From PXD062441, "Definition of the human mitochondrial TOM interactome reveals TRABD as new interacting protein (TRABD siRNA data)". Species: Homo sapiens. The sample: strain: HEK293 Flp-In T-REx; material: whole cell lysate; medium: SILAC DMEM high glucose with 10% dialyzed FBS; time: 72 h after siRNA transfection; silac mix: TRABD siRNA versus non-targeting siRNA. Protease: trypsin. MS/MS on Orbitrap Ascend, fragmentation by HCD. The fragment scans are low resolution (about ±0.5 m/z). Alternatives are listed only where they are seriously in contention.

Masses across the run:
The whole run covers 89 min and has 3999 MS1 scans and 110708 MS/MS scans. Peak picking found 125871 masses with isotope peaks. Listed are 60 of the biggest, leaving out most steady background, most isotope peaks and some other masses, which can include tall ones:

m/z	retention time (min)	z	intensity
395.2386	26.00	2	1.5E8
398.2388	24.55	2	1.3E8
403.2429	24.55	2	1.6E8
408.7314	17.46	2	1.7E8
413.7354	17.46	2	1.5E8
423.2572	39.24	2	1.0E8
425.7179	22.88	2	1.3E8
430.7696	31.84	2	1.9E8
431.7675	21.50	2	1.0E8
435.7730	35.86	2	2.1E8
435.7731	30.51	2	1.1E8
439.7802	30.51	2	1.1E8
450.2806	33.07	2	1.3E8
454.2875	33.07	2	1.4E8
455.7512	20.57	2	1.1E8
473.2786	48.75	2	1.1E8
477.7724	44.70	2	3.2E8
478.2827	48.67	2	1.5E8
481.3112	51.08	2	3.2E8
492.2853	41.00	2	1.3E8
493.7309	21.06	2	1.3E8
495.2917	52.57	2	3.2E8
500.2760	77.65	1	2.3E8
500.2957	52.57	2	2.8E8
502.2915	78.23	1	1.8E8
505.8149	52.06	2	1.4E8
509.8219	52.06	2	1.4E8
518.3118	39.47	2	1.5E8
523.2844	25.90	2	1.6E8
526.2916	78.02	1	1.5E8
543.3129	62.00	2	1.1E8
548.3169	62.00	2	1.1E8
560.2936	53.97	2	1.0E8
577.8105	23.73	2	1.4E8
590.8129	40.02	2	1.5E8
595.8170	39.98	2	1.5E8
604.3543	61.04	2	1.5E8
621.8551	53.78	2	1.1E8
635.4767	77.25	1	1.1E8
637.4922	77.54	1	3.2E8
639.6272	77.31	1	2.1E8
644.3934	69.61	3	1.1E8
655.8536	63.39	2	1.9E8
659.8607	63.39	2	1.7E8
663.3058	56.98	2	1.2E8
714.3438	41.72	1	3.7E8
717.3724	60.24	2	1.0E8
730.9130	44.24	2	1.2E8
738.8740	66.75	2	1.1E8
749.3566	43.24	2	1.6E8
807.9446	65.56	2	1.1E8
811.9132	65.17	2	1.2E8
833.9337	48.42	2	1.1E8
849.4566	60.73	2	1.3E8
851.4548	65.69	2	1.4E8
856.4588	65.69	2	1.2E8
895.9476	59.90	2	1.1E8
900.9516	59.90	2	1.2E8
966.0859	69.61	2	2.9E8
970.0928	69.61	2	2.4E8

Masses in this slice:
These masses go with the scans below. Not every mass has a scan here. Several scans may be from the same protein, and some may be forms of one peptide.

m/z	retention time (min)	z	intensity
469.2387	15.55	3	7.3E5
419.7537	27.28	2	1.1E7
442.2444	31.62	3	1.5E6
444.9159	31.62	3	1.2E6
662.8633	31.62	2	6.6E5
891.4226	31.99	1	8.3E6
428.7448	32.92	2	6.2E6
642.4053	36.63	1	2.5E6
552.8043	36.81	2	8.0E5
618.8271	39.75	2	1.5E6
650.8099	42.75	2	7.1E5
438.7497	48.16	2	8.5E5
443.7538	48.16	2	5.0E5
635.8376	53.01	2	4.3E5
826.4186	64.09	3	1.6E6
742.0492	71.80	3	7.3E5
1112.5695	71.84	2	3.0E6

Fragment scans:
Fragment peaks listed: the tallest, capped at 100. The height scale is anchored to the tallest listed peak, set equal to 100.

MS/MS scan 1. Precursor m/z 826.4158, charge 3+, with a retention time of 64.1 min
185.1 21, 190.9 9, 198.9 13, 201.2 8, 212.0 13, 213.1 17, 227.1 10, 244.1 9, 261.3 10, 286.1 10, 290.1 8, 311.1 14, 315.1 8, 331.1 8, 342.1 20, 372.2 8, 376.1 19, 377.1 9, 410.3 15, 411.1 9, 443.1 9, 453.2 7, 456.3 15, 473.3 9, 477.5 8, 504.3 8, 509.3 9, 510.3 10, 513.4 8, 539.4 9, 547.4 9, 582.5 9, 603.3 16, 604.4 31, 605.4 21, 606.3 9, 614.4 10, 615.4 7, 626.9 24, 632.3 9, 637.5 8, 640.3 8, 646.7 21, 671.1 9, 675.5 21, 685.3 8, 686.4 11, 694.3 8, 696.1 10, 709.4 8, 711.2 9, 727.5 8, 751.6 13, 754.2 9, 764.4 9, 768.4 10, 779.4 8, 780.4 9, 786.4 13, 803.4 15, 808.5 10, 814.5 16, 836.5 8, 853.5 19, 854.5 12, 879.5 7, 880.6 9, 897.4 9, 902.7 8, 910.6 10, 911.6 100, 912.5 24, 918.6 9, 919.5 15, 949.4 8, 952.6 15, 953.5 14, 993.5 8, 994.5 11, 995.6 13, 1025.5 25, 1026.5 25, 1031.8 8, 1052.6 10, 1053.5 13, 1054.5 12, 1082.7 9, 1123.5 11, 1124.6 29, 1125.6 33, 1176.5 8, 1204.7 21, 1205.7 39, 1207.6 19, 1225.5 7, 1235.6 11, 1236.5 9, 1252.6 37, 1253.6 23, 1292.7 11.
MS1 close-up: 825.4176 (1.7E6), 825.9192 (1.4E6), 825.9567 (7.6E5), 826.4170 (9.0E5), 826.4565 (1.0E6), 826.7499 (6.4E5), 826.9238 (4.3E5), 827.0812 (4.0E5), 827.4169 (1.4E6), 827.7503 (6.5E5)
Match: GLTMLDHEQVTPEDPGAQFLIR(+10.01) (prob. 0.99)
Fragment annotation: y1 at 185.1 | y5 at 686.4 | y7 at 814.5 | y8 at 911.6 | y9 at 1026.5 | y11 at 1252.6 | y11^2 at 626.9 | b7 at 768.4 | b8 at 897.4 | b9 at 1025.5 | b9^2 at 513.4 | b10 at 1124.6 | b11 at 1225.5 | b8-H2O at 879.5 | b11-H2O at 1207.6 | b11-H2O^2 at 604.4 | y8+i at 912.5 | y11+i at 1253.6

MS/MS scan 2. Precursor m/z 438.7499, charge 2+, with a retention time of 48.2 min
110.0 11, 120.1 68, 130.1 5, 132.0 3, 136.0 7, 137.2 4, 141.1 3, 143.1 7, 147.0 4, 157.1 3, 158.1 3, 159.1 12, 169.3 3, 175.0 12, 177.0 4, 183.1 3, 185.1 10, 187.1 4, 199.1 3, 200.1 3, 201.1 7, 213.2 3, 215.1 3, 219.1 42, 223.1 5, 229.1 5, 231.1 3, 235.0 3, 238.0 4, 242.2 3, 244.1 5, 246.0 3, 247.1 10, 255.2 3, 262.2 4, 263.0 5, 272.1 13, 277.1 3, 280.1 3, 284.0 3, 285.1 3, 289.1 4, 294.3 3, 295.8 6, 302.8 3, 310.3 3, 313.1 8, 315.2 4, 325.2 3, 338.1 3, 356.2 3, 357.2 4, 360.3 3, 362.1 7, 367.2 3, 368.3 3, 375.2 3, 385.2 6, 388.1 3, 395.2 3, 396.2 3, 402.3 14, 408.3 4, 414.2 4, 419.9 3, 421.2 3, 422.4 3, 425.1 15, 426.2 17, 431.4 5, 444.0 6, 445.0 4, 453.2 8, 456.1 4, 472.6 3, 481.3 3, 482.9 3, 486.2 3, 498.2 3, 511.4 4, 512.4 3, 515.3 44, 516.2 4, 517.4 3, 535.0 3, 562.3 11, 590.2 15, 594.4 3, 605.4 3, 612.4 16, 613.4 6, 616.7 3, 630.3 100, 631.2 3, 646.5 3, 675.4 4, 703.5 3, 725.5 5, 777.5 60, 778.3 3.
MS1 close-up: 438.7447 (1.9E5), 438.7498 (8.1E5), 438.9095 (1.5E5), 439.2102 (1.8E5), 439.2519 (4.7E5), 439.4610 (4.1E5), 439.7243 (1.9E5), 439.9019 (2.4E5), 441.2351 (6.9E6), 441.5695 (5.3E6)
Match: VFDLLNR (prob. 0.99)
Fragment annotation: y1 at 175.0 | y2 at 289.1 | y3 at 402.3 | y4 at 515.3 | y5 at 630.3 | y6 at 777.5 | b2 at 247.1 | b3 at 362.1 | y1-H2O at 157.1 | y2-NH3 at 272.1 | y3-NH3 at 385.2 | y5-H2O at 612.4 | b2-H2O at 229.1 | a2 at 219.1 | immonium F at 120.1 | y4+i at 516.2 | y5+i at 631.2 | y6+i at 778.3

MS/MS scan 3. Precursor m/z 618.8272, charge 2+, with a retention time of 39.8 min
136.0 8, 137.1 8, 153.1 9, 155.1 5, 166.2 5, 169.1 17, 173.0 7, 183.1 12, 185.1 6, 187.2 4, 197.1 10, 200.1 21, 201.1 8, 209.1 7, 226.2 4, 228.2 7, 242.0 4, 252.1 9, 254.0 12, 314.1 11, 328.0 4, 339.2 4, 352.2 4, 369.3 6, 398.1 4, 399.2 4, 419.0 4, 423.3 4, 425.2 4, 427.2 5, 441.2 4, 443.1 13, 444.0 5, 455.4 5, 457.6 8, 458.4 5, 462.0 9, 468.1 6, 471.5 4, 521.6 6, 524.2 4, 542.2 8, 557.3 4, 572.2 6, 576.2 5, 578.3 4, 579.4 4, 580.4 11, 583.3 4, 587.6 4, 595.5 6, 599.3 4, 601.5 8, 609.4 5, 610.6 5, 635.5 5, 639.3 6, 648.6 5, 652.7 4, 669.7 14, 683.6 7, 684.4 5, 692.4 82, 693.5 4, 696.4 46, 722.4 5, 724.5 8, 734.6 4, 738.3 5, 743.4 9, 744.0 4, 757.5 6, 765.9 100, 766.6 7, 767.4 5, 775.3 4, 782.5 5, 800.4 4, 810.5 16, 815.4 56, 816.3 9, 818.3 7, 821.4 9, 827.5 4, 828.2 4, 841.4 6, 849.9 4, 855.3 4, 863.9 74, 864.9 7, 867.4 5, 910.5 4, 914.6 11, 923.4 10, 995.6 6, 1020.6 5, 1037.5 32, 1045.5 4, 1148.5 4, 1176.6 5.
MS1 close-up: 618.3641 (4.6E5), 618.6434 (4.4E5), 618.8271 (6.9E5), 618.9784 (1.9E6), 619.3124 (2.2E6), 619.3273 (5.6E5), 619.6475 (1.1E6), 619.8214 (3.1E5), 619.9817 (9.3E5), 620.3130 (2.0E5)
Match: AQNLNPMVDVK(+8.01) (prob. 0.99)
Fragment annotation: y1 at 155.1 | y2 at 254.0 | y3 at 369.3 | y5 at 599.3 | y6 at 696.4 | y7 at 810.5 | y8 at 923.4 | y9 at 1037.5 | b2 at 200.1 | b3 at 314.1 | b4 at 427.2 | y1-H2O at 137.1 | y3-NH3 at 352.2 | y9-NH3 at 1020.6 | b2-NH3 at 183.1 | b5-NH3 at 524.2

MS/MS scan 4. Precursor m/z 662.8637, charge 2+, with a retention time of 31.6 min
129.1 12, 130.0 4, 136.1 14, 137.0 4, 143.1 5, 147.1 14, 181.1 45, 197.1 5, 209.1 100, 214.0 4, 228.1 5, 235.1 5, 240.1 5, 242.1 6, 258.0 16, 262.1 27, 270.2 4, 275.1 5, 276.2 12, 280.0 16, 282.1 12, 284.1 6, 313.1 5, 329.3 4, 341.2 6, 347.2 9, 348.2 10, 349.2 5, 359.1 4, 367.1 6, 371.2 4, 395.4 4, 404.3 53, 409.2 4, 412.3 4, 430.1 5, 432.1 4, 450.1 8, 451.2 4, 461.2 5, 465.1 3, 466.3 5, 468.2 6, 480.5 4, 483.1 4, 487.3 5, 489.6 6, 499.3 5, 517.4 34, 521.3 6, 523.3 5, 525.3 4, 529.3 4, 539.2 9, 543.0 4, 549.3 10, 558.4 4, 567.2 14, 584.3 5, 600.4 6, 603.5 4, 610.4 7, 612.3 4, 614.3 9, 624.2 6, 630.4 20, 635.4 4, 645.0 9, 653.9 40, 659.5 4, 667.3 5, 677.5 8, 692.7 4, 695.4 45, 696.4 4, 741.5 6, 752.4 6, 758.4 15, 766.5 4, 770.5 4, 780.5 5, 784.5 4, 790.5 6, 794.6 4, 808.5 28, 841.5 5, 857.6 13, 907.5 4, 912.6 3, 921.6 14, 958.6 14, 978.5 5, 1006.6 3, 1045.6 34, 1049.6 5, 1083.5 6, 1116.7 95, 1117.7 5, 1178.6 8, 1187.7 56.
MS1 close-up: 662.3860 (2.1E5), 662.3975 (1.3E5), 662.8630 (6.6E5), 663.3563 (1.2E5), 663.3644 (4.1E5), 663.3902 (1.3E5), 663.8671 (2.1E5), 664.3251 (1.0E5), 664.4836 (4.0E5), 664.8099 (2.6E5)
Match: HAASTVQILGAEK (prob. 0.99)
Fragment annotation: y1 at 147.1 | y2 at 276.2 | y3 at 347.2 | y4 at 404.3 | y5 at 517.4 | y6 at 630.4 | y7 at 758.4 | y8 at 857.6 | y9 at 958.6 | y10 at 1045.6 | y10^2 at 523.3 | y11 at 1116.7 | y12 at 1187.7 | b2 at 209.1 | b3 at 280.0 | b4 at 367.1 | b5 at 468.2 | b6 at 567.2 | b7 at 695.4 | b7^2 at 348.2 | b8 at 808.5 | b9 at 921.6 | b10 at 978.5 | b11 at 1049.6 | b12 at 1178.6 | y1-H2O at 129.1 | y3-H2O at 329.3 | y7-NH3 at 741.5 | b3-H2O at 262.1 | b6-H2O at 549.3 | b7-H2O at 677.5 | b8-H2O at 790.5 | a2 at 181.1 | precursor-H2O^2 at 653.9 | b7+i at 696.4 | y11+i at 1117.7

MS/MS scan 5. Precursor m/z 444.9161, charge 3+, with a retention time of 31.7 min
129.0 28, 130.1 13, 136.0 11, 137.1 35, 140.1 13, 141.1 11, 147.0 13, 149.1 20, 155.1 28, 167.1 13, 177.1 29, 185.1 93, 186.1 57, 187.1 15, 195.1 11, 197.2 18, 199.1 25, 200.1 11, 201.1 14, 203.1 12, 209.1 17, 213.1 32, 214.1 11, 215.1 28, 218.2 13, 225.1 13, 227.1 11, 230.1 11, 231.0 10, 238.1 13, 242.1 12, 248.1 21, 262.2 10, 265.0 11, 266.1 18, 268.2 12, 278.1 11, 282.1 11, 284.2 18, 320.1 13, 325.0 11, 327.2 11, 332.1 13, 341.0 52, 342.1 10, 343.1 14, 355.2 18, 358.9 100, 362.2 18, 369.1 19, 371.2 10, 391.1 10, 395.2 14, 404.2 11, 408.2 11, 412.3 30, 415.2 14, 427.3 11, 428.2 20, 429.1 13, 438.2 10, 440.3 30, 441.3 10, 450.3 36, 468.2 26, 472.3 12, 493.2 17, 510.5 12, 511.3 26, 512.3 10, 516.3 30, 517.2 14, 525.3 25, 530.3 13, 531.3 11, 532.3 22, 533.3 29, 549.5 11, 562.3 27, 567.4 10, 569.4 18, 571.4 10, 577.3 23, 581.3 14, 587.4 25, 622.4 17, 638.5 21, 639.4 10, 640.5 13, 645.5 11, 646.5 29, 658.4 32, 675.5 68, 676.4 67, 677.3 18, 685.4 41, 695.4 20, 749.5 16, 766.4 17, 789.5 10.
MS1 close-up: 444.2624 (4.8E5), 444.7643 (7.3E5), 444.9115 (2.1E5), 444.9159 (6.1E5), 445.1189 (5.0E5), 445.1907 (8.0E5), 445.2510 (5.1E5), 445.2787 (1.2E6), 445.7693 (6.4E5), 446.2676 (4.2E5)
Relative to scan 4, this peptide measures about 8.01 Da heavier. Shared peaks include that scan's b2, b5, b6 and b7. Shifted by that mass: scan 4's y1 to 155.1, y3 to 355.2, y4 to 412.3, y6 to 638.5, y7 to 766.4.
Match: HAASTVQILGAEK(+8.01) (prob. 0.99)
Fragment annotation: y1 at 155.1 | y3 at 355.2 | y4 at 412.3 | y6 at 638.5 | y7 at 766.4 | b2 at 209.1 | b5 at 468.2 | b6 at 567.4 | b7 at 695.4 | y1-H2O at 137.1 | b5-H2O at 450.3 | b11-H2O^2 at 516.3 | y2 or b6^2 at 284.2 | y5 or b11^2 at 525.3 | y6+i at 639.4

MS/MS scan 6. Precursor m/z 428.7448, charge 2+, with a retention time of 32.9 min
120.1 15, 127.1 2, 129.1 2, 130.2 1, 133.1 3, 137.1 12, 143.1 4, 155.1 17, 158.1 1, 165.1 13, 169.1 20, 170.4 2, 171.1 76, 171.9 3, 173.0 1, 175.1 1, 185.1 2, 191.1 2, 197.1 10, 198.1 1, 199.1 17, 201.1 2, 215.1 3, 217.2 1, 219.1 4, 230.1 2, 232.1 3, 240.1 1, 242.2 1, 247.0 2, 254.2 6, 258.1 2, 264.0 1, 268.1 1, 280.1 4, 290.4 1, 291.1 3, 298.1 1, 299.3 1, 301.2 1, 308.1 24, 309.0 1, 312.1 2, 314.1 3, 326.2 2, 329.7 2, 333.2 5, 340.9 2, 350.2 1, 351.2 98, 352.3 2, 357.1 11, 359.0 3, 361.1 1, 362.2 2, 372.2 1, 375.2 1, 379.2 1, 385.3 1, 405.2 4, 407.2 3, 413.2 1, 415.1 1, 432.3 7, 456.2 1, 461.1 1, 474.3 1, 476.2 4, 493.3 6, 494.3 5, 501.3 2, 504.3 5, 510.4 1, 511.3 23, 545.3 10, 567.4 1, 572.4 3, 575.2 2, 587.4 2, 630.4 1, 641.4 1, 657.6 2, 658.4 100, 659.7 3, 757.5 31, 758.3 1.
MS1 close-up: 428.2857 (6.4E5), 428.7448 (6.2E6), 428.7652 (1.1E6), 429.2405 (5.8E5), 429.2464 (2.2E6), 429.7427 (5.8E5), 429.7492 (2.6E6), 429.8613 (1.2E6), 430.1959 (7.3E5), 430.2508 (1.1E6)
Match: VVFC(+57.02)PVK(+8.01) (prob. 0.99)
Fragment annotation: y1 at 155.1 | y2 at 254.2 | y3 at 351.2 | y4 at 511.3 | y5 at 658.4 | y5^2 at 329.7 | y6 at 757.5 | b2 at 199.1 | y1-H2O at 137.1 | y3-H2O at 333.2 | y4-H2O at 493.3 | a2 at 171.1 | immonium F at 120.1 | y3+i at 352.3 | y6+i at 758.3

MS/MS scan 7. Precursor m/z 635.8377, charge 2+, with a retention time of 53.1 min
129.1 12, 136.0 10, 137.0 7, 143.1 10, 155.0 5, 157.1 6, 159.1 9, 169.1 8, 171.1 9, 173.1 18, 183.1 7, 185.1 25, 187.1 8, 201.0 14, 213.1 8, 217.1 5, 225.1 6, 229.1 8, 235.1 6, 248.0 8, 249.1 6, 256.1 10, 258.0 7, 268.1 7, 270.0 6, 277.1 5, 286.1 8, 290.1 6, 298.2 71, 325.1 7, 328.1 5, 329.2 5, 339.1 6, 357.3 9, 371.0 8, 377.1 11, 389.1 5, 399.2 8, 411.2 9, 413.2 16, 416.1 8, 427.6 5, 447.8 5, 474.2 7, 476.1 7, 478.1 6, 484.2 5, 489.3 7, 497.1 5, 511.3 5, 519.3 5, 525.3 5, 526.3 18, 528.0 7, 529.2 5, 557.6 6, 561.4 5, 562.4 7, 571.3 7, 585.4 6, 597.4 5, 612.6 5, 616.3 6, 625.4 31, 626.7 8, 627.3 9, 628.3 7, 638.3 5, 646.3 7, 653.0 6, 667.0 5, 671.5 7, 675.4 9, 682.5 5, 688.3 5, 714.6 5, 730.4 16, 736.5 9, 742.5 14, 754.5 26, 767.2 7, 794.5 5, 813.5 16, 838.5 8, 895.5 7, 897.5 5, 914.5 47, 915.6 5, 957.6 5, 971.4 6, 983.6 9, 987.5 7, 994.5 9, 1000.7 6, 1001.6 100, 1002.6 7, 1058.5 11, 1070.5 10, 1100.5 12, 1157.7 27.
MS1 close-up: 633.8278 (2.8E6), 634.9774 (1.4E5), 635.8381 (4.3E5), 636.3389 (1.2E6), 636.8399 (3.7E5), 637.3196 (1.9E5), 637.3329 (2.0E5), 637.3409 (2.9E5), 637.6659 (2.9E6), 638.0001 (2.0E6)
Match: LGVSC(+57.02)EVIDLR(+10.01) (prob. 0.99)
Fragment annotation: y1 at 185.1 | y2 at 298.2 | y3 at 413.2 | y4 at 526.3 | y5 at 625.4 | y6 at 754.5 | y7 at 914.5 | y8 at 1001.6 | y9 at 1100.5 | y10 at 1157.7 | b2 at 171.1 | b4 at 357.3 | b6 at 646.3 | y7-NH3 at 897.5 | a2 at 143.1 | a10 at 1058.5 | precursor-H2O^2 at 626.7 | y7+i at 915.6 | y8+i at 1002.6

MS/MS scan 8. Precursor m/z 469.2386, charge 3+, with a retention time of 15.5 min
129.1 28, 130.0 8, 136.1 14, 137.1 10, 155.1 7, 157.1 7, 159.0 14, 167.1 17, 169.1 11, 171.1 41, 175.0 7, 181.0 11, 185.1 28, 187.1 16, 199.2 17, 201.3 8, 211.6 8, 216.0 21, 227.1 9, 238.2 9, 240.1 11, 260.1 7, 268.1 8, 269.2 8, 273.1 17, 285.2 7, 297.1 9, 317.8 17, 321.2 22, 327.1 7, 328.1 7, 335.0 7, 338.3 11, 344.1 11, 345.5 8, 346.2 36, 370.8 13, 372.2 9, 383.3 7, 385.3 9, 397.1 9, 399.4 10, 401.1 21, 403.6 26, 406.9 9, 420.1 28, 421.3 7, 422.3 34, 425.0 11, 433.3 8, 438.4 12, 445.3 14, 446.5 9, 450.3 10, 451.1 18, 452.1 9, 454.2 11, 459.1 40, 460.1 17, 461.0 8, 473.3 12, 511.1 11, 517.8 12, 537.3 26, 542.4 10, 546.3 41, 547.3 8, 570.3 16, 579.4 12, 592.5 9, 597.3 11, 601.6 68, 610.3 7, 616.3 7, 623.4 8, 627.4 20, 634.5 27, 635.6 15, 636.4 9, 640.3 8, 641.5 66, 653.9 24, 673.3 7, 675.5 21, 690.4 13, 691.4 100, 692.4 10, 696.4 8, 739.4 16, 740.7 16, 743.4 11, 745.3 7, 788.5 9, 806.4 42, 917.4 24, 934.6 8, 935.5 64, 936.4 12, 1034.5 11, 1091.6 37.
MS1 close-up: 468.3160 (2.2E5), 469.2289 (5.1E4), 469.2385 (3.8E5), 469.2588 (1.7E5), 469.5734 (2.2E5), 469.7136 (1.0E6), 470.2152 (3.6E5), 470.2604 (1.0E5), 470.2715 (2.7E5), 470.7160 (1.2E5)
Match: VSQGVEDGPDTK(+8.01)R(+10.01) (prob. 0.99)
Fragment annotation: y1 at 185.1 | y2 at 321.2 | y3 at 422.3 | y4 at 537.3 | y5 at 634.5 | y6 at 691.4 | y6^2 at 346.2 | y7 at 806.4 | y8 at 935.5 | y9 at 1034.5 | y9^2 at 517.8 | y10 at 1091.6 | y10^2 at 546.3 | y11^2 at 610.3 | y12^2 at 653.9 | b2 at 187.1 | b4 at 372.2 | y6-H2O at 673.3 | b2-H2O at 169.1 | b5-NH3 at 454.2 | y5+i at 635.6 | y6+i at 692.4 | y8+i at 936.4

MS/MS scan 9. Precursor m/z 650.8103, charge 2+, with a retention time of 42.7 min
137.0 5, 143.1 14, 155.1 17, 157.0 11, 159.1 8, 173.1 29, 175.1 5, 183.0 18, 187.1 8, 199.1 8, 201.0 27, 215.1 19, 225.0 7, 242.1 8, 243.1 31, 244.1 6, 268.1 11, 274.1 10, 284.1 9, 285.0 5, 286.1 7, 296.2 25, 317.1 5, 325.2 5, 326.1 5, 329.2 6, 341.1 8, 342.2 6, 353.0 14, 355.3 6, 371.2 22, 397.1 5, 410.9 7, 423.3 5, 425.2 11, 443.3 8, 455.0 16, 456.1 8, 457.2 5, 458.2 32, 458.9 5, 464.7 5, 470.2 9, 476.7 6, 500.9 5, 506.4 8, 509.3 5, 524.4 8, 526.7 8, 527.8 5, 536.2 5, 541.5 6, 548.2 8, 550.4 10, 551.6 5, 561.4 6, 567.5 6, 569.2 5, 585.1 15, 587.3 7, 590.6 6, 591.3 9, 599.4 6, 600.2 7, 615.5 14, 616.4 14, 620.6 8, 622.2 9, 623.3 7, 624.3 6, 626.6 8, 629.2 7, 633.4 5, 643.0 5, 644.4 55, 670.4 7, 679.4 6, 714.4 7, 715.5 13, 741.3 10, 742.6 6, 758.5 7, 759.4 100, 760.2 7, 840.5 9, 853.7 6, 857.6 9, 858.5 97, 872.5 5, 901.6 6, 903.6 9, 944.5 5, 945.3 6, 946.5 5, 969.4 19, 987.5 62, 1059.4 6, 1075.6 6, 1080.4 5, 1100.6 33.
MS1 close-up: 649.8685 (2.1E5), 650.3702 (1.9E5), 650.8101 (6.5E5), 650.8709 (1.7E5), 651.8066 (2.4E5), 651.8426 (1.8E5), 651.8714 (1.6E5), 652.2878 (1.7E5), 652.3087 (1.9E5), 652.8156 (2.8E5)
Match: EALEVDWSSEK(+8.01) (prob. 0.99)
Fragment annotation: y1 at 155.1 | y2 at 284.1 | y3 at 371.2 | y4 at 458.2 | y5 at 644.4 | y6 at 759.4 | y7 at 858.5 | y8 at 987.5 | y9 at 1100.6 | b2 at 201.0 | b4 at 443.3 | y6-H2O at 741.3 | y7-H2O at 840.5 | y8-H2O at 969.4 | b2-H2O at 183.0 | b3-H2O at 296.2 | b4-H2O at 425.2 | b5-H2O at 524.4 | a2 at 173.1 | a3 at 286.1 | immonium W at 159.1

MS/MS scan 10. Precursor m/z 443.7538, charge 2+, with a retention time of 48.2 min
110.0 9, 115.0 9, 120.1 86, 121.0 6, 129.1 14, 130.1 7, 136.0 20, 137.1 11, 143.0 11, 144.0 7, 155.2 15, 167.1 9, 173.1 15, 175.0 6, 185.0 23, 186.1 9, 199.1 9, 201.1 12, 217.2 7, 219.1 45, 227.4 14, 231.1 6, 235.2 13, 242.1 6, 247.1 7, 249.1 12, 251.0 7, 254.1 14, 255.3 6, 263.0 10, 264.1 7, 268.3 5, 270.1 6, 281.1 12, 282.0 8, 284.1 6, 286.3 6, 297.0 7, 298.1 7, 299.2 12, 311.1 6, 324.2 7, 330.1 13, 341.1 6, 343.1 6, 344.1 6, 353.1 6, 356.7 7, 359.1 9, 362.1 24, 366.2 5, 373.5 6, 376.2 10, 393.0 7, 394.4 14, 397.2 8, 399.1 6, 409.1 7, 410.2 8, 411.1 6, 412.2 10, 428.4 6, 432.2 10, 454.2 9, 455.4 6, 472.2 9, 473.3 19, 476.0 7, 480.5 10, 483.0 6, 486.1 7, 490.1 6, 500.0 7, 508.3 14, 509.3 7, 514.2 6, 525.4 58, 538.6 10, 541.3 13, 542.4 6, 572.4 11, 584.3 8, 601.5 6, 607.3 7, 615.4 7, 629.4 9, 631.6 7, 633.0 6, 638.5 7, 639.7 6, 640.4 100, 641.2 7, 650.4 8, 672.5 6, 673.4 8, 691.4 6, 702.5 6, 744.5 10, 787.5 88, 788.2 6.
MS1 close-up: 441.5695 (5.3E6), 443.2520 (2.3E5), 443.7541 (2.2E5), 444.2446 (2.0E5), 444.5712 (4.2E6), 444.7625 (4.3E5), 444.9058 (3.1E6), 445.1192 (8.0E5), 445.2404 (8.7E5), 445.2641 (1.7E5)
Compared with scan 2, this peptide measures about 10.01 Da heavier. The peaks in common include that scan's b2 and b3. Moved by the same mass: scan 2's y1 to 185.0, y2 to 299.2, y3 to 412.2, y4 to 525.4, y5 to 640.4.
Match: VFDLLNR(+10.01) (prob. 0.99)
Fragment annotation: y1 at 185.0 | y2 at 299.2 | y3 at 412.2 | y4 at 525.4 | y5 at 640.4 | y6 at 787.5 | y6^2 at 394.4 | b2 at 247.1 | b3 at 362.1 | b6 at 702.5 | y2-H2O at 281.1 | y4-NH3 at 508.3 | a2 at 219.1 | immonium F at 120.1 | y5+i at 641.2

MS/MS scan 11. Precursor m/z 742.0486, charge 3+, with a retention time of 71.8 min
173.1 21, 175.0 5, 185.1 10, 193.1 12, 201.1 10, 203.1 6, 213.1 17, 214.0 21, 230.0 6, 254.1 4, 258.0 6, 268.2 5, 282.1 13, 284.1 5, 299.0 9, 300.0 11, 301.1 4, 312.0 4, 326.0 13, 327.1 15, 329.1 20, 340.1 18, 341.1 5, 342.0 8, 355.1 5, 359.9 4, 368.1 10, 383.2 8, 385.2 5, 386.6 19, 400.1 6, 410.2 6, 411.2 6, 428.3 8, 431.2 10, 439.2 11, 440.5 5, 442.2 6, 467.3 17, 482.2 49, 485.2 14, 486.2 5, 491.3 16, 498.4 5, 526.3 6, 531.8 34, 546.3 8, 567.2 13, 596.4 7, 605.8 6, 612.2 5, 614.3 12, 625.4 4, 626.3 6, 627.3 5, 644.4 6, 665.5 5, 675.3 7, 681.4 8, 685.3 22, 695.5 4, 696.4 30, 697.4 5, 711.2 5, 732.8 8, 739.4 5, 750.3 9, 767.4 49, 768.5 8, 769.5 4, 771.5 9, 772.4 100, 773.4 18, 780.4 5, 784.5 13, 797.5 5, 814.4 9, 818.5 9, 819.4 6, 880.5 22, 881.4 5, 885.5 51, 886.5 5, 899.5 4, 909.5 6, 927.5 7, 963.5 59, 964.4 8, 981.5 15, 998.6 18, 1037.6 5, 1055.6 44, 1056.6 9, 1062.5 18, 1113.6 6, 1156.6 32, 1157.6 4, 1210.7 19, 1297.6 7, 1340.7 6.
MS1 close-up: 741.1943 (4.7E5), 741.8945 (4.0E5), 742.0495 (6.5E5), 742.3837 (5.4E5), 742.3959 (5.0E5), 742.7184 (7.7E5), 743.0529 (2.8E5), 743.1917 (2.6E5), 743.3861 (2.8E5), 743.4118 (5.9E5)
Match: NDVLDSLGISPDLLPEDFVR(+10.01) (prob. 0.99)
Fragment annotation: y1 at 185.1 | y3 at 431.2 | y4 at 546.3 | y5 at 675.3 | y6 at 772.4 | y7 at 885.5 | y8 at 998.6 | y9 at 1113.6 | y10 at 1210.7 | y10^2 at 605.8 | y11 at 1297.6 | y19^2 at 1055.6 | b2 at 230.0 | b3 at 329.1 | b4 at 442.2 | b6 at 644.4 | b8 at 814.4 | b9 at 927.5 | b12^2 at 614.3 | y8-NH3 at 981.5 | b2-NH3 at 213.1 | b6-H2O at 626.3 | b7-H2O at 739.4 | b9-H2O at 909.5 | a9 at 899.5 | y6+i at 773.4 | y7+i at 886.5

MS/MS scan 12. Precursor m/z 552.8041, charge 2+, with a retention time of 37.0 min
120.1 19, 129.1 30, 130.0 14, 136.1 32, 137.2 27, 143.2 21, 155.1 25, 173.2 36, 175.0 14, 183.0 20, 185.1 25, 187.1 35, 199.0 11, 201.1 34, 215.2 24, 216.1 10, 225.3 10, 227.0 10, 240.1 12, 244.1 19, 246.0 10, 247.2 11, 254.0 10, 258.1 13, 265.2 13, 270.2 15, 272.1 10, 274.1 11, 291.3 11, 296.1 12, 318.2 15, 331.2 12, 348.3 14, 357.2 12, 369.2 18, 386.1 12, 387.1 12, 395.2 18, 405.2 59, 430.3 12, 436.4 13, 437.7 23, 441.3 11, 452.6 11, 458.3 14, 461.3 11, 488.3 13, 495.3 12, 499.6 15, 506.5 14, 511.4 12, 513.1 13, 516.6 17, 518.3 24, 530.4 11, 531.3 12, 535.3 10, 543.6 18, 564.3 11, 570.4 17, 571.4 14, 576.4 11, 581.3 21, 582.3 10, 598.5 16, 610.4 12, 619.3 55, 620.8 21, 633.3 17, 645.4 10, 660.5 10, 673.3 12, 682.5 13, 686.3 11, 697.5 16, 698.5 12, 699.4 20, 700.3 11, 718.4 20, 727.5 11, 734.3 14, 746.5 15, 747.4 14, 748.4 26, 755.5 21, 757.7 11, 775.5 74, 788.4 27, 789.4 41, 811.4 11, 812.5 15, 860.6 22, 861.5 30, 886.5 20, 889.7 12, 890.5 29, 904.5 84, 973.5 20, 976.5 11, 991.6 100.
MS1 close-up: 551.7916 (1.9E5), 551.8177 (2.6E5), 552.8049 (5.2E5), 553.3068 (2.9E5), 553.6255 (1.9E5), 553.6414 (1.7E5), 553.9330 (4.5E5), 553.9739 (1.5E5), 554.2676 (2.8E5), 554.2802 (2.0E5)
Match: LSEGVTISYK(+8.01) (prob. 0.99)
Fragment annotation: y1 at 155.1 | y2 at 318.2 | y3 at 405.2 | y4 at 518.3 | y5 at 619.3 | y6 at 718.4 | y7 at 775.5 | y8 at 904.5 | y9 at 991.6 | b2 at 201.1 | y8-H2O at 886.5 | y9-H2O at 973.5 | b2-H2O at 183.0 | b4-H2O at 369.2 | a2 at 173.2 | immonium Y at 136.1

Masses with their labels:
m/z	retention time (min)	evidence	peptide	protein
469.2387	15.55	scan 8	VSQGVEDGPDTK(+8.01)R(+10.01)	SAE1
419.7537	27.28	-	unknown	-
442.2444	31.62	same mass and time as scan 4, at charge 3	HAASTVQILGAEK	NOP58
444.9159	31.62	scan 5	HAASTVQILGAEK(+8.01)	NOP58
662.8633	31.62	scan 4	HAASTVQILGAEK	NOP58
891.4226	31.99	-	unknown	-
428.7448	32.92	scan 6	VVFC(+57.02)PVK(+8.01)	SAE1
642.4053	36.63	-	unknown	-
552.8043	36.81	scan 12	LSEGVTISYK(+8.01)	ITGB1
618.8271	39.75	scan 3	AQNLNPMVDVK(+8.01)	SAE1
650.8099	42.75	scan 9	EALEVDWSSEK(+8.01)	SAE1
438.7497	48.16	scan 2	VFDLLNR	KIF2A
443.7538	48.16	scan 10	VFDLLNR(+10.01)	KIF2A
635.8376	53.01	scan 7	LGVSC(+57.02)EVIDLR(+10.01)	BCKDHB
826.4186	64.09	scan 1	GLTMLDHEQVTPEDPGAQFLIR(+10.01)	SAE1
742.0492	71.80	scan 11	NDVLDSLGISPDLLPEDFVR(+10.01)	SAE1
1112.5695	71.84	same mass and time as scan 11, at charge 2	NDVLDSLGISPDLLPEDFVR(+10.01)	SAE1

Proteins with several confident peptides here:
- Scans 1, 3, 6, 8, 9 and 11: 6 peptides of SUMO-activating enzyme subunit 1 (SAE1, Q9UBE0). These scans cover residues 62-83, 99-109, 184-196, 211-228 and 274-293 of its 346 residues.